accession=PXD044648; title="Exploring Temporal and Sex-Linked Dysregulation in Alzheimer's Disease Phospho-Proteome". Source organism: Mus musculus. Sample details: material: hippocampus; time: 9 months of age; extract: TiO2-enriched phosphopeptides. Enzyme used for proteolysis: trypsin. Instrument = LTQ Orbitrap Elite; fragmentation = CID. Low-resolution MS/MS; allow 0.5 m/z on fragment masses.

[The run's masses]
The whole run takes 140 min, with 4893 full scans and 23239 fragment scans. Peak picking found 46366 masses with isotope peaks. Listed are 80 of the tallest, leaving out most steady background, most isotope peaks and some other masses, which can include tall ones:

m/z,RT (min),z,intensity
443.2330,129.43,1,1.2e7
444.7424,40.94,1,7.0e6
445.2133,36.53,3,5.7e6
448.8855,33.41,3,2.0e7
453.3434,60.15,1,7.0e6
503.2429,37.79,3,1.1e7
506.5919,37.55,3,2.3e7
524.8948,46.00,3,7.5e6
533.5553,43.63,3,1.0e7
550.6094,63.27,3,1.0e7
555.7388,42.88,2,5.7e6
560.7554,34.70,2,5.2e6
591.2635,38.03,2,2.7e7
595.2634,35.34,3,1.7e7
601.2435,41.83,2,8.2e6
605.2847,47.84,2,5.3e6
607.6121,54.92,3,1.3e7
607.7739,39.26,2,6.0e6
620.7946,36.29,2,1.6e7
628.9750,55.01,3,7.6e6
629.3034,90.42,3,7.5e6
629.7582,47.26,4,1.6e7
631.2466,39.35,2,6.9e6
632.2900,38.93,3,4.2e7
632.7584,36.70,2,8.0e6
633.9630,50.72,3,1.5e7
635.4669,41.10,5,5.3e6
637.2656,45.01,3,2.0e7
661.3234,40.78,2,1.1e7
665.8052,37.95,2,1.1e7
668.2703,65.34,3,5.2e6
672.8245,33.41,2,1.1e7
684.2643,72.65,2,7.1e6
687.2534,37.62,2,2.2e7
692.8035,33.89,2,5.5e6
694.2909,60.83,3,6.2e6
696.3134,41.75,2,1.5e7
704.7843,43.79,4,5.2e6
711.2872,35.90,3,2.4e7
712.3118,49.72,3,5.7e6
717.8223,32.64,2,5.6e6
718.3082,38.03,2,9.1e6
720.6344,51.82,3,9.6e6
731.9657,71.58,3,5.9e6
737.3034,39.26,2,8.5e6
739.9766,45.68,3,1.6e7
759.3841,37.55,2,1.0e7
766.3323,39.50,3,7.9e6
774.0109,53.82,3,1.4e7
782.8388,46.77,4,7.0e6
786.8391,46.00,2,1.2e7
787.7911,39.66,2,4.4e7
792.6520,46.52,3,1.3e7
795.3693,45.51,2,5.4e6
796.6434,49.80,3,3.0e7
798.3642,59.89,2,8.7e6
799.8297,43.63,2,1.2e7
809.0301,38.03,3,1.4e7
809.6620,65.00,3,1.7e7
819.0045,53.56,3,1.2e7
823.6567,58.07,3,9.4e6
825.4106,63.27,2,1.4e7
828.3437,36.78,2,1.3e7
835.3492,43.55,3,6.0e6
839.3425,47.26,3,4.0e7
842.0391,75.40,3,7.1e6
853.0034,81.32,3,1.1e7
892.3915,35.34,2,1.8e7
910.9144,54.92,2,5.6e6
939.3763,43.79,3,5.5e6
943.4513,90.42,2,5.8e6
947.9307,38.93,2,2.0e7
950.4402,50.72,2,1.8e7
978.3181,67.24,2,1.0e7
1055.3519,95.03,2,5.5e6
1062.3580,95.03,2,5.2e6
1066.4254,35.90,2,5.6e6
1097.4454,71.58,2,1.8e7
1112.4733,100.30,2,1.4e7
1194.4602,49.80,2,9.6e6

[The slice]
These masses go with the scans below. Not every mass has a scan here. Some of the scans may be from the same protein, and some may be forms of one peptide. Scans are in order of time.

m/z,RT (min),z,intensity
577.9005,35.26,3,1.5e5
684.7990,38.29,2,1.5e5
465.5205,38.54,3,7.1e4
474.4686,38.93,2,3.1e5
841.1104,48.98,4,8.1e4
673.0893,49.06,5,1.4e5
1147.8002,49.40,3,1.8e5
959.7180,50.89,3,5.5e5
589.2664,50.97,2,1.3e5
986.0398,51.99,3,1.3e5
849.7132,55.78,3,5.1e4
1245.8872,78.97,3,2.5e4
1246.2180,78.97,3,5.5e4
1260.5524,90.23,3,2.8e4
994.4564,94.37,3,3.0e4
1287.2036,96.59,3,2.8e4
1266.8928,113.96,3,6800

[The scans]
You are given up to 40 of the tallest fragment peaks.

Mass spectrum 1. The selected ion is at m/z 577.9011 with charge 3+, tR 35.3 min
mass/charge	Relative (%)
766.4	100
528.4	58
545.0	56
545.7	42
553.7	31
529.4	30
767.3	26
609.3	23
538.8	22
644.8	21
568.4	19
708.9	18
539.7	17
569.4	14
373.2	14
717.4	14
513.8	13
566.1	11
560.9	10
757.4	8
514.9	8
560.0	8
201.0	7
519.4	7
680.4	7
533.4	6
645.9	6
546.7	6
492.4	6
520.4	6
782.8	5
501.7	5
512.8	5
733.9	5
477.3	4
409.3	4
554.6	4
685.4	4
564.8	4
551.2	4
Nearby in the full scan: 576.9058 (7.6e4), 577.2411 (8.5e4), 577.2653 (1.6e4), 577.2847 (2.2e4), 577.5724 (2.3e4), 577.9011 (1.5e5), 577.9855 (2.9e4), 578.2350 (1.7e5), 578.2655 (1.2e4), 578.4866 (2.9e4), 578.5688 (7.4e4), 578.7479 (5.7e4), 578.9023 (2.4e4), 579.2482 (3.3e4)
Assignment: AEDGAAPS(+79.97)PSSET(+79.97)PKK
Confidence: 0.60
Lower-ranked matches: AEDGAAPS(+79.97)PSS(+79.97)ETPKK [0.20]; AEDGAAPS(+79.97)PS(+79.97)SETPKK [0.15]
Too few site-determining ions to place the modification firmly.
Source protein: Myristoylated alanine-rich C-kinase substrate (Marcks, P26645)
Fragment assignments (top candidate):
- 766.4: y14^2+
- 545.0: p-H3PO4^3+
- 609.3: y10^2+
- 644.8: y11^2+
- 708.9: y13^2+
- 373.2: b4
- 717.4: y14-H3PO4^2+
- 560.9: y9^2+
- 757.4: y14-H2O^2+
- 201.0: b2

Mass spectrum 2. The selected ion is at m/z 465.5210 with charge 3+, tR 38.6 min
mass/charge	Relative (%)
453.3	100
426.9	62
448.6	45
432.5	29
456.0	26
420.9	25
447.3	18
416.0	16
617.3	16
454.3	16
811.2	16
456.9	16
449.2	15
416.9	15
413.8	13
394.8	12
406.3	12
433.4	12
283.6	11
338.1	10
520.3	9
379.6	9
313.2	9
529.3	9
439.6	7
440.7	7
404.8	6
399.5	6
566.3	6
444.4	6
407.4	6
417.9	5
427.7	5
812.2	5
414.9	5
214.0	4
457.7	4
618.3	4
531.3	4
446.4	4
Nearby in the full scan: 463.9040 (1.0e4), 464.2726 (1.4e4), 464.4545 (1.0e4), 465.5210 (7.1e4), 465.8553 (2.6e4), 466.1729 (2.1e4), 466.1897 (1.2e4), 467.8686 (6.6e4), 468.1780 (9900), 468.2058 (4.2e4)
Assignment: ESKSS(+79.97)DDIDYR
Confidence: 0.40
Lower-ranked matches: ES(+79.97)KSSDDIDYR [0.30]; ESKS(+79.97)SDDIDYR [0.15]
Too few site-determining ions to place the modification firmly.
Source protein: DmX-like protein 2 (Dmxl2, Q8BPN8)
Fragment assignments (top candidate):
- 453.3: y3
- 454.3: y3 isotope
- 406.3: b7-H2O^2+
- 283.6: y4^2+
- 338.1: y2
- 520.3: b9-H2O^2+
- 529.3: b9^2+
- 566.3: y4

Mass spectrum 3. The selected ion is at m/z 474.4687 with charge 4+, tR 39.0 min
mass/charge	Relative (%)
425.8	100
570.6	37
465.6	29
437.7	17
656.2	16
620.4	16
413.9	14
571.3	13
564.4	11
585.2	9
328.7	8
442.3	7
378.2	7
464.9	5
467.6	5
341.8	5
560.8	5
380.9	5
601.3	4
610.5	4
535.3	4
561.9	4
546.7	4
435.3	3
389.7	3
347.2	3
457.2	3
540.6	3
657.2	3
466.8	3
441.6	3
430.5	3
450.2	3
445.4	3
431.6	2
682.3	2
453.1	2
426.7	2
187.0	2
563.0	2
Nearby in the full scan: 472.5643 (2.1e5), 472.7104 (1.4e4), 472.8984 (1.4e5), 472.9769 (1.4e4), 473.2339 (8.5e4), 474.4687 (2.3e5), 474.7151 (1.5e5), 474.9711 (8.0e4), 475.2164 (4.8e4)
Assignment: GEATAERPGEAAVASS(+79.97)PSK
Confidence: 0.65
Lower-ranked matches: GEATAERPGEAAVASSPS(+79.97)K [0.10]; GEATAERPGEAAVAS(+79.97)SPSK [0.10]
Too few site-determining ions to place the modification firmly.
Source protein: Myristoylated alanine-rich C-kinase substrate (Marcks, P26645)
Fragment assignments (top candidate):
- 570.6: y17^3+ or b12^2+
- 656.2: y6
- 620.4: b13^2+
- 413.9: y8^2+ or y13-H3PO4^3+
- 564.4: y17-H2O^3+
- 585.2: y5
- 464.9: y10-H3PO4^2+
- 535.3: b11^2+
- 435.3: b9^2+
- 187.0: b2

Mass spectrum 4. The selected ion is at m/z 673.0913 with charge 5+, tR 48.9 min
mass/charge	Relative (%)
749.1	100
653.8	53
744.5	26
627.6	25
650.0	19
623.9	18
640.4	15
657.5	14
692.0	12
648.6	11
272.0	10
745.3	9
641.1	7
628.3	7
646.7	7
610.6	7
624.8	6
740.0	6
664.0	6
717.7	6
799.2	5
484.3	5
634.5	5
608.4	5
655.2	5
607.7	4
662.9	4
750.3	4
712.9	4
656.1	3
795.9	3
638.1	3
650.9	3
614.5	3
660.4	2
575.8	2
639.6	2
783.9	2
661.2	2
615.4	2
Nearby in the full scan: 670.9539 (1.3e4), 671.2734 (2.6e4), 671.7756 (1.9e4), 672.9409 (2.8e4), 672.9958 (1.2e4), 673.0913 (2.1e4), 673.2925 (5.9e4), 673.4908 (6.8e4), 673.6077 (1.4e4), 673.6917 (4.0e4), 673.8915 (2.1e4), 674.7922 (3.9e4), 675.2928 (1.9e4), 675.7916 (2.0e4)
Assignment: LDHELSLDRESEAGTGSSEHEDGEREGS(+79.97)PR
Confidence: 0.50
Lower-ranked matches: none
Source protein: DmX-like protein 2 (Dmxl2, Q8BPN8), if the peptide is right
Fragment assignments:
- 653.8: p-H3PO4^5+
- 648.6: b11^2+
- 272.0: y2

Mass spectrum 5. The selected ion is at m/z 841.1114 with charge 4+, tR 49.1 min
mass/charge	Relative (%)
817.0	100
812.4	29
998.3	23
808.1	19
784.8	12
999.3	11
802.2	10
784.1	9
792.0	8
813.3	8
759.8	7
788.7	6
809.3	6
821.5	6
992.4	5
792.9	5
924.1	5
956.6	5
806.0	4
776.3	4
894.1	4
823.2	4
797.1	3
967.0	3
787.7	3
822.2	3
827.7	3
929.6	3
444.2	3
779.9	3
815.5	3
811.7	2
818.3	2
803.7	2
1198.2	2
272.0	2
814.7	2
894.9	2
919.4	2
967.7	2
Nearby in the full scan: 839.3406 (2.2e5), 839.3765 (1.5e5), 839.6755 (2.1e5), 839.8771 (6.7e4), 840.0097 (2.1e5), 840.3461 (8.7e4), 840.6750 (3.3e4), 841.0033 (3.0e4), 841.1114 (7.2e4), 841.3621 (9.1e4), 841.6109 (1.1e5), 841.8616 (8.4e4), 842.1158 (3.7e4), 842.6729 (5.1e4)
Assignment: LDHELS(+79.97)LDRESEAGTGSSEHEDGEREGSPR
Confidence: 0.40
Lower-ranked matches: LDHELSLDRES(+79.97)EAGTGSSEHEDGEREGSPR [0.35]
Too few site-determining ions to place the modification firmly.
Source protein: DmX-like protein 2 (Dmxl2, Q8BPN8), if the peptide is right
Fragment assignments (top candidate):
- 817.0: p-H3PO4^4+
- 812.4: y7-H2O
- 998.3: b19-H3PO4^2+ or b28-H3PO4^3+
- 808.1: b14-H2O^2+
- 813.3: y7-H2O isotope
- 894.1: y17^2+
- 929.6: y18^2+
- 444.2: y8^2+
- 818.3: b15-H3PO4^2+
- 272.0: y2

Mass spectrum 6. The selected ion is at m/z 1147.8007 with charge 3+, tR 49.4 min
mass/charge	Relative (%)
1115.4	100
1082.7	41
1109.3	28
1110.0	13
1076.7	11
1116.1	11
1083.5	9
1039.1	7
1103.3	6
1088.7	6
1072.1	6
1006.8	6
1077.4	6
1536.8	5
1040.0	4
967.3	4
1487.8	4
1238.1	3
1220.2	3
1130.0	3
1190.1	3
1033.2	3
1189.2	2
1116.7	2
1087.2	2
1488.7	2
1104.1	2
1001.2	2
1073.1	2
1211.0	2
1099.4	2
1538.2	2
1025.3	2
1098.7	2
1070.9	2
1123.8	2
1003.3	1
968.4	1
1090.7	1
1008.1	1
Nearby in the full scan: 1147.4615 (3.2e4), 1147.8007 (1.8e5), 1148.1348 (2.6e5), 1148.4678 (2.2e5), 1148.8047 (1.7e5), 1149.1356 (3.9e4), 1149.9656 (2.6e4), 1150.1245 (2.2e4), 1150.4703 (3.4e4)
Assignment: LDHELS(+79.97)LDRESEAGTGSSEHEDGEREGS(+79.97)PR
Confidence: 0.35
Lower-ranked matches: LDHELSLDRES(+79.97)EAGTGSSEHEDGEREGS(+79.97)PR [0.05]; LDHELSLDRESEAGTGS(+79.97)SEHEDGEREGS(+79.97)PR [0.05]; LDHELSLDRESEAGTGSS(+79.97)EHEDGEREGS(+79.97)PR [0.05]
Too few site-determining ions to place the modification firmly.
Source protein: DmX-like protein 2 (Dmxl2, Q8BPN8), if the peptide is right
Fragment assignments (top candidate):
- 1115.4: p-H3PO4^3+
- 1082.7: y9
- 1110.0: y29^3+
- 1116.1: b20^2+
- 1077.4: y20^2+
- 1536.8: b28-H3PO4^2+
- 967.3: y8
- 1238.1: b22^2+
- 1220.2: y22^2+
- 1189.2: b22-H3PO4^2+
- 968.4: y8 isotope

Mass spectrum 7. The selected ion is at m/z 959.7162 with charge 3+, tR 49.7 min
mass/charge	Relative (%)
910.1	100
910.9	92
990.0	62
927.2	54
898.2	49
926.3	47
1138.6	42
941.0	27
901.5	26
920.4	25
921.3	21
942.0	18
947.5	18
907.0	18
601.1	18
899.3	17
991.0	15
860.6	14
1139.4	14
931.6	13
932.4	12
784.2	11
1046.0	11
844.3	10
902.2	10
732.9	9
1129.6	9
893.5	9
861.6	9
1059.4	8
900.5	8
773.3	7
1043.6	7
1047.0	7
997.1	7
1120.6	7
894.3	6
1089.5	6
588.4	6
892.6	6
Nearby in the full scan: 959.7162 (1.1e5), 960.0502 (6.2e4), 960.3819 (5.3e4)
Assignment: EAAEAEPAEPSS(+79.97)PAAEAEGASASSTSS(+79.97)PK selected as M+1
Confidence: 0.45
Lower-ranked matches: EAAEAEPAEPS(+79.97)SPAAEAEGASASSTSS(+79.97)PK selected as M+1 [0.15]; EAAEAEPAEPSS(+79.97)PAAEAEGASASSTS(+79.97)SPK selected as M+1 [0.10]
Too few site-determining ions to place the modification firmly.
Source protein: Myristoylated alanine-rich C-kinase substrate (Marcks, P26645), if the peptide is right
Fragment assignments (top candidate):
- 990.0: y20^2+
- 927.2: p-H3PO4^3+
- 898.2: b9 or y18^2+
- 1138.6: y23^2+
- 601.1: b6
- 860.6: b18-H3PO4^2+
- 931.6: y9
- 844.3: y8
- 1129.6: y23-H2O^2+
- 1059.4: y11
- 773.3: y7
- 1043.6: b22-H2O^2+
- 1089.5: y23-H3PO4^2+
- 588.4: y6-H3PO4
- 892.6: y19-H3PO4^2+

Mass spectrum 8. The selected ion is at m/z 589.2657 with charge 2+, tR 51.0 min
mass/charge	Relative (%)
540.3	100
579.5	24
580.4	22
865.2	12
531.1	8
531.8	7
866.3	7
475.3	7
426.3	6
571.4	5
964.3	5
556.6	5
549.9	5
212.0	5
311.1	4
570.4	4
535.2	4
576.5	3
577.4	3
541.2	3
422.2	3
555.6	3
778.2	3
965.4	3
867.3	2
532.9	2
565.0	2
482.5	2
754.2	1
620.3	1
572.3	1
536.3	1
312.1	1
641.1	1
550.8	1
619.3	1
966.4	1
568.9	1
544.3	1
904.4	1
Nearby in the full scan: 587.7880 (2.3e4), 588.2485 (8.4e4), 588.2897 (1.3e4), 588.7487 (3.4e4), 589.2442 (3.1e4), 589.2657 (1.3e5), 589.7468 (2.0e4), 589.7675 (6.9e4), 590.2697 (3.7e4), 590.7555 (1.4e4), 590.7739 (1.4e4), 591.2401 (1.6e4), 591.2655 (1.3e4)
Assignment: LDHELS(+79.97)LDR
Confidence: 0.35
Lower-ranked matches: none
Source protein: DmX-like protein 2 (Dmxl2, Q8BPN8), if the peptide is right
Fragment assignments:
- 540.3: p-H3PO4^2+
- 475.3: y7^2+
- 426.3: y7-H3PO4^2+
- 570.4: y4
- 966.4: y8-H3PO4

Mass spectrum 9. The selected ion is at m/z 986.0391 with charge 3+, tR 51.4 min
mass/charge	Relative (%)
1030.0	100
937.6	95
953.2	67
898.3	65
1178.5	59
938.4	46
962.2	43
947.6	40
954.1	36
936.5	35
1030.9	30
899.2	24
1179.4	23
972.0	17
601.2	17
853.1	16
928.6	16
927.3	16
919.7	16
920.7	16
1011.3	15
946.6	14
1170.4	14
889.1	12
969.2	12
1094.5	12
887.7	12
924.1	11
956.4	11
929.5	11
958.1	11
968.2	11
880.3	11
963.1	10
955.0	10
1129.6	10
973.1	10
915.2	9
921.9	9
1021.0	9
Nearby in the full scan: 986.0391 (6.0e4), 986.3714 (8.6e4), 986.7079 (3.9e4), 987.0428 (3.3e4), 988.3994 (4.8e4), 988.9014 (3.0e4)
Assignment: EAAEAEPAEPSS(+79.97)PAAEAEGASAS(+79.97)STSS(+79.97)PK
Confidence: 0.20
Lower-ranked matches: EAAEAEPAEPSS(+79.97)PAAEAEGASASS(+79.97)TSS(+79.97)PK [0.15]; EAAEAEPAEPSS(+79.97)PAAEAEGAS(+79.97)ASSTSS(+79.97)PK [0.10]; EAAEAEPAEPSS(+79.97)PAAEAEGASASSTS(+79.97)S(+79.97)PK [0.10]
Too few site-determining ions to place the modification firmly.
Source protein: Myristoylated alanine-rich C-kinase substrate (Marcks, P26645), if the peptide is right
Fragment assignments (top candidate):
- 1030.0: y20^2+
- 937.6: y18^2+ or b19^2+
- 953.2: p-H3PO4^3+
- 898.3: b9
- 1178.5: y23^2+
- 899.2: b9 isotope
- 601.2: b6
- 853.1: y7
- 1011.3: y9
- 1170.4: y12-H3PO4 or b24-H2O^2+
- 889.1: b19-H3PO4^2+ or y18-H3PO4^2+
- 1094.5: y21^2+
- 924.1: y8
- 880.3: b9-H2O

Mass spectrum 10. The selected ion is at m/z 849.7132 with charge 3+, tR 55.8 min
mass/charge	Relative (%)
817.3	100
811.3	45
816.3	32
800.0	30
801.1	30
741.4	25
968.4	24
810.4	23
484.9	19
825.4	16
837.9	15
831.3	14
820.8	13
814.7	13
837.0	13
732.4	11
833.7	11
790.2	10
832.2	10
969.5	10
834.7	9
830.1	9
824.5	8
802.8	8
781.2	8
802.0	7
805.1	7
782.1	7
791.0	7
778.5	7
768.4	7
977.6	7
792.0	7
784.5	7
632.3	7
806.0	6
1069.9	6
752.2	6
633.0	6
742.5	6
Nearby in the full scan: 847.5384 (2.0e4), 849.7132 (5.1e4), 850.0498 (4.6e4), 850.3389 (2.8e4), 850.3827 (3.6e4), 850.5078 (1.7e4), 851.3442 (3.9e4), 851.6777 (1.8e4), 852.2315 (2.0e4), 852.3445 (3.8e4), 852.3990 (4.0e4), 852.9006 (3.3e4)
Assignment: DDERSEVDGGS(+79.97)GPPTPGPTTTLGPK
Confidence: 0.75
Lower-ranked matches: DDERSEVDGGSGPPT(+79.97)PGPTTTLGPK [0.10]
Too few site-determining ions to place the modification firmly.
Source protein: Snf2-related CREBBP activator protein (Srcap, A0A087WQ44)
Fragment assignments (top candidate):
- 817.3: p-H3PO4^3+
- 811.3: y24^3+
- 741.4: b15-H3PO4^2+
- 968.4: y10
- 484.9: y10^2+
- 831.3: b7
- 814.7: y8
- 732.4: b6
- 790.2: b16-H3PO4^2+ or b15^2+
- 969.5: y10 isotope
- 830.1: b16-H2O^2+
- 632.3: y13^2+

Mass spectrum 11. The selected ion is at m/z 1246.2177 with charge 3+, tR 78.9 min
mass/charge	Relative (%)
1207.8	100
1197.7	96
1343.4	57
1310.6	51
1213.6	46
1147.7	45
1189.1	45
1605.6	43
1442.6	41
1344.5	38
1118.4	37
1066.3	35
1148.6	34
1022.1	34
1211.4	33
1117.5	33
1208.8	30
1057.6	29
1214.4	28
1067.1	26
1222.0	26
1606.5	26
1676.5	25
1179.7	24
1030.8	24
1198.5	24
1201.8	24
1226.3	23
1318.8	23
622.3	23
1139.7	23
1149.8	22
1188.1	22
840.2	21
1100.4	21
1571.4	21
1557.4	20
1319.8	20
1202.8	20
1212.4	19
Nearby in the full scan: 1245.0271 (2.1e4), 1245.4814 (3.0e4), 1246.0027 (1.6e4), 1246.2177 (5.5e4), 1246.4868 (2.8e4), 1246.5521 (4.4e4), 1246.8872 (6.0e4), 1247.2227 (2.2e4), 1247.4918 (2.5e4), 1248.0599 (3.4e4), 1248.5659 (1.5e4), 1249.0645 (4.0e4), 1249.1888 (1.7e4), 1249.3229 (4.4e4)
Assignment: AQGDHLPPVSDPFDNNNQIAYVDQSDSVDSS(+79.97)PVK selected as M+1
Confidence: 0.25
Lower-ranked matches: AQGDHLPPVSDPFDNNN(+0.98)QIAYVDQSDSVDS(+79.97)SPVK [0.15]; AQGDHLPPVSDPFDNN(+0.98)NQIAYVDQSDSVDS(+79.97)SPVK [0.15]; AQGDHLPPVSDPFDN(+0.98)NNQIAYVDQSDSVDS(+79.97)SPVK [0.15]
Source protein: ubiquitinyl hydrolase 1 (Usp31, E9Q6Y8), if the peptide is right
Fragment assignments (top candidate):
- 1343.4: y12
- 1213.6: p-H3PO4^3+
- 1147.7: b21^2+
- 1605.6: y14
- 1442.6: y13
- 1344.5: y12 isotope
- 1066.3: b20^2+
- 1211.4: y11-NH3
- 1117.5: b11
- 1606.5: y14 isotope
- 1676.5: y15
- 1179.7: y32^3+ or y21-NH3^2+
- 1030.8: b19^2+
- 1318.8: b24^2+ or y24-H3PO4^2+
- 622.3: b6
- 1188.1: y21^2+ or b22-H2O^2+
- 1100.4: y10
- 1557.4: y28^2+
- 1212.4: y11-NH3 isotope

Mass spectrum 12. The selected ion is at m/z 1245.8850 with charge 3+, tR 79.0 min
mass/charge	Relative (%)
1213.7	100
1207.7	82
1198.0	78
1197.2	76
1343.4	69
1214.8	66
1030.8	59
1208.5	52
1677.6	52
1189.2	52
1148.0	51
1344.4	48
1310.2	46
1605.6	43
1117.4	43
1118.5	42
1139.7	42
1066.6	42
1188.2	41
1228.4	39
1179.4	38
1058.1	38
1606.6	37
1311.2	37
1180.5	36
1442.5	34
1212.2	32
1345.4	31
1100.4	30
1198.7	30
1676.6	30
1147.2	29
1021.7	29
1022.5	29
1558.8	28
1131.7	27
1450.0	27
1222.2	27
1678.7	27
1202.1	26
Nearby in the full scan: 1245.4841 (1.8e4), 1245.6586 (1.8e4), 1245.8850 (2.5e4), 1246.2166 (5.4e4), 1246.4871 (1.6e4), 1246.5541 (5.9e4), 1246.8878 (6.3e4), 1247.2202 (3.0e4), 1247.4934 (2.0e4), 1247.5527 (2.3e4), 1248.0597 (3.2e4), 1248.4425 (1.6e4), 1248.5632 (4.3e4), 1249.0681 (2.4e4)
Assignment: AQGDHLPPVSDPFDNNNQIAYVDQSDSVDSS(+79.97)PVK
Confidence: 0.50
Lower-ranked matches: AQGDHLPPVSDPFDNNNQIAYVDQSDS(+79.97)VDSSPVK [0.15]; AQGDHLPPVSDPFDNNNQIAYVDQSDSVDS(+79.97)SPVK [0.15]; AQGDHLPPVSDPFDNNNQIAYVDQS(+79.97)DSVDSSPVK [0.10]
Too few site-determining ions to place the modification firmly.
Source protein: ubiquitinyl hydrolase 1 (Usp31, E9Q6Y8)
Fragment assignments (top candidate):
- 1197.2: b22^2+
- 1343.4: y12
- 1148.0: b21^2+
- 1344.4: y12 isotope
- 1310.2: y23^2+
- 1605.6: y14
- 1117.4: b11
- 1188.2: y21^2+
- 1228.4: y11
- 1606.6: y14 isotope
- 1442.5: y13
- 1100.4: y10
- 1676.6: y15
- 1021.7: b19-H2O^2+ or b19-NH3^2+
- 1222.2: y33^3+

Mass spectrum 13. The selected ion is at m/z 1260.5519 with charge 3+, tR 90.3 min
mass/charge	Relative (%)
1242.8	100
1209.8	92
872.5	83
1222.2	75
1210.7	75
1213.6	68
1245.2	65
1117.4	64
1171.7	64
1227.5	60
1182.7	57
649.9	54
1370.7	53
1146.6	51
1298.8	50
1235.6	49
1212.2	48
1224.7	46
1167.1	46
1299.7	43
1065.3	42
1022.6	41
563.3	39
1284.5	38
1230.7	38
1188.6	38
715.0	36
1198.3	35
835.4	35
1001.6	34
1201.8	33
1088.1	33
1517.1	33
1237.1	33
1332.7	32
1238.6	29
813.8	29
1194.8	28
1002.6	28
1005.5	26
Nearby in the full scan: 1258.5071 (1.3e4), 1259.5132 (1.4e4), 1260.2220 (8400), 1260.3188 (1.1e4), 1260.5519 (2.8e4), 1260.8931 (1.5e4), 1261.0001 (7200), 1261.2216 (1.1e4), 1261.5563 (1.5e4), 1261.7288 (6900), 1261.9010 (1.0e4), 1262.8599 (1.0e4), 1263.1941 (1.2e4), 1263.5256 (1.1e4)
Assignment: LIS(+79.97)DFEDTDGEGGAYTDNELEEPAEEPLVSSITR selected as M+1
Confidence: 0.60
Lower-ranked matches: LISDFEDT(+79.97)DGEGGAYTDNELEEPAEEPLVSSITR selected as M+1 [0.25]
Too few site-determining ions to place the modification firmly.
Source protein: Tight junction protein 2 (Tjp2, Q9Z0U1)
Fragment assignments (top candidate):
- 872.5: y8
- 1227.5: p-H3PO4^3+
- 1146.6: y20^2+
- 1298.8: y12
- 1299.7: y12 isotope
- 1065.3: y19^2+
- 563.3: y5
- 1001.6: y9
- 1201.8: y11
- 1238.6: y23^2+
- 1002.6: y9 isotope
- 1005.5: y18-H2O^2+

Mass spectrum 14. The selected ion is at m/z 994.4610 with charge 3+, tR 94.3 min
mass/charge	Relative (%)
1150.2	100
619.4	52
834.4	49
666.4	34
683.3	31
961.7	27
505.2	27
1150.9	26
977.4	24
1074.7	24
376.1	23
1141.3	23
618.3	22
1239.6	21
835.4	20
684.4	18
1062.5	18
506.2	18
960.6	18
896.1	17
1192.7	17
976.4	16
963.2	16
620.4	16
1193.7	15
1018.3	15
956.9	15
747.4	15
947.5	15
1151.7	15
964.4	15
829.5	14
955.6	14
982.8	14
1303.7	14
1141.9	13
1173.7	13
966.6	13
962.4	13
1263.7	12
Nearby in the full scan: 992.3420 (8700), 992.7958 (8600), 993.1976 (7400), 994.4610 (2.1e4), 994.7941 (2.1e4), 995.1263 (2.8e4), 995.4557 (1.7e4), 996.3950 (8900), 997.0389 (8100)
Assignment: QTLINIPALNDS(+79.97)DSEVEDISEIESNR
Confidence: 0.45
Lower-ranked matches: QTLINIPALNDSDS(+79.97)EVEDISEIESNR [0.45]
Too few site-determining ions to place the modification firmly.
Source protein: Tight junction protein 2 (Tjp2, Q9Z0U1)
Fragment assignments (top candidate):
- 1150.2: y20^2+
- 834.4: y7
- 666.4: b6-NH3
- 683.3: b6
- 505.2: y4
- 1074.7: b19^2+
- 376.1: y3
- 618.3: y5
- 835.4: y7 isotope
- 684.4: b6 isotope
- 1062.5: y9
- 960.6: b17^2+ or y17-H3PO4^2+
- 896.1: b16^2+
- 747.4: y6
- 947.5: y8
- 1303.7: b23^2+
- 1173.7: b21-H2O^2+
- 1263.7: y22^2+

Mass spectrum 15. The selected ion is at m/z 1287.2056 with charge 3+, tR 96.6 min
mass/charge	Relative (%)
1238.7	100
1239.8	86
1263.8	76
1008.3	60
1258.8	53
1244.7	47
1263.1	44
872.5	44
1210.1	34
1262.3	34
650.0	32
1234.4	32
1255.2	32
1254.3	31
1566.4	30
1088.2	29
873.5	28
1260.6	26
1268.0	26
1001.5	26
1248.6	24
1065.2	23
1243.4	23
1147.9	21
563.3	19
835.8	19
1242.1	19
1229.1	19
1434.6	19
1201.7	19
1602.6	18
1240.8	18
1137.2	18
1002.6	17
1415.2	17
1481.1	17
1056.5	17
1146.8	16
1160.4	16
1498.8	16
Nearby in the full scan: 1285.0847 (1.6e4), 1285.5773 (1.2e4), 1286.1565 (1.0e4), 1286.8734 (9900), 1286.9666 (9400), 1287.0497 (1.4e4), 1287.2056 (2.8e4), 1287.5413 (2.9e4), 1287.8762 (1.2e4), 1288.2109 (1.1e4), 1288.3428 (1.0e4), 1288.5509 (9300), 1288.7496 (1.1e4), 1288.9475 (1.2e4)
Assignment: LIS(+79.97)DFEDT(+79.97)DGEGGAYTDNELEEPAEEPLVSSITR selected as M+1
Confidence: 0.60
Lower-ranked matches: LIS(+79.97)DFEDTDGEGGAYT(+79.97)DNELEEPAEEPLVSSITR selected as M+1 [0.10]; LIS(+79.97)DFEDTDGEGGAY(+79.97)TDNELEEPAEEPLVSSITR selected as M+1 [0.10]
Too few site-determining ions to place the modification firmly.
Source protein: Tight junction protein 2 (Tjp2, Q9Z0U1), if the peptide is right
Fragment assignments (top candidate):
- 1238.7: y23^2+
- 872.5: y8
- 650.0: y12^2+
- 1254.3: p-H3PO4^3+
- 873.5: y8 isotope
- 1001.5: y9
- 1065.2: y19^2+
- 563.3: y5
- 1201.7: y11
- 1602.6: y29^2+
- 1002.6: y9 isotope
- 1146.8: y20^2+

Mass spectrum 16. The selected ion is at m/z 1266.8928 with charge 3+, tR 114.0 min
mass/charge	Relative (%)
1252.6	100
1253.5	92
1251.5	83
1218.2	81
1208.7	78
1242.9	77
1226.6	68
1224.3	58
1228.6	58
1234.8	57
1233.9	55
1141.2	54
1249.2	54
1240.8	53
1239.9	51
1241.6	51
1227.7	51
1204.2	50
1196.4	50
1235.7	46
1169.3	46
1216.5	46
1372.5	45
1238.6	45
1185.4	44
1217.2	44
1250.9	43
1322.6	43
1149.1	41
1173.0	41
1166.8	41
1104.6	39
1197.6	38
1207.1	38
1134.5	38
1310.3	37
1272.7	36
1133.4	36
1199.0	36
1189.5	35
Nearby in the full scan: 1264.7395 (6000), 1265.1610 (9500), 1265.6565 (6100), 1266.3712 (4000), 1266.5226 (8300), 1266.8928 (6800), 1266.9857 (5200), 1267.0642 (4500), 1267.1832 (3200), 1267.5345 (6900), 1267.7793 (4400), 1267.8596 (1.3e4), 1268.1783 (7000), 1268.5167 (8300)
Assignment: no reliable match

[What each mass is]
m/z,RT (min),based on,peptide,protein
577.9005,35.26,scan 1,AEDGAAPS(+79.97)PSSET(+79.97)PKK (site uncertain),Marcks
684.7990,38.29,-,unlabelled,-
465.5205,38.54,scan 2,ESKSS(+79.97)DDIDYR (site uncertain),Dmxl2
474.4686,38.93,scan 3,GEATAERPGEAAVASS(+79.97)PSK (site uncertain),Marcks
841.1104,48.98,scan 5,LDHELS(+79.97)LDRESEAGTGSSEHEDGEREGSPR (only a guess),"Dmxl2, if the peptide is right"
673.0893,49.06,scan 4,LDHELSLDRESEAGTGSSEHEDGEREGS(+79.97)PR (only a guess),"Dmxl2, if the peptide is right"
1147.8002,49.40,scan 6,LDHELS(+79.97)LDRESEAGTGSSEHEDGEREGS(+79.97)PR (only a guess),"Dmxl2, if the peptide is right"
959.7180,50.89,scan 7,EAAEAEPAEPSS(+79.97)PAAEAEGASASSTSS(+79.97)PK selected as M+1 (only a guess),"Marcks, if the peptide is right"
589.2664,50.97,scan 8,LDHELS(+79.97)LDR (only a guess),"Dmxl2, if the peptide is right"
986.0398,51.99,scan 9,EAAEAEPAEPSS(+79.97)PAAEAEGASAS(+79.97)STSS(+79.97)PK (only a guess),"Marcks, if the peptide is right"
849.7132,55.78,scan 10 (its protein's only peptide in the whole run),DDERSEVDGGS(+79.97)GPPTPGPTTTLGPK (site uncertain),Srcap (rests on one peptide)
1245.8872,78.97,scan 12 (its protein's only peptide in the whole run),AQGDHLPPVSDPFDNNNQIAYVDQSDSVDSS(+79.97)PVK (site uncertain),Usp31 (rests on one peptide)
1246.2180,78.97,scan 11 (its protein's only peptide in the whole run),AQGDHLPPVSDPFDNNNQIAYVDQSDSVDSS(+79.97)PVK selected as M+1 (only a guess),"Usp31, if the peptide is right (rests on one peptide)"
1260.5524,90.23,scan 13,LIS(+79.97)DFEDTDGEGGAYTDNELEEPAEEPLVSSITR selected as M+1 (site uncertain),Tjp2
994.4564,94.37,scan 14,QTLINIPALNDS(+79.97)DSEVEDISEIESNR (site uncertain),Tjp2
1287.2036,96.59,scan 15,LIS(+79.97)DFEDT(+79.97)DGEGGAYTDNELEEPAEEPLVSSITR selected as M+1 (uncertain),"Tjp2, if the peptide is right"
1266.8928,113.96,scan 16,unlabelled,-

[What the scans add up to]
- Scans 1 and 3: 2 peptides of Myristoylated alanine-rich C-kinase substrate (Marcks, P26645). These scans cover residues 12-30 and 131-146 of its 309 residues. Scans 7 and 9 may belong here too.
- Scans 13 and 14: 2 peptides of Tight junction protein 2 (Tjp2, Q9Z0U1). These scans cover residues 367-392 and 900-933 of its 1167 residues. Scan 15 may belong here too.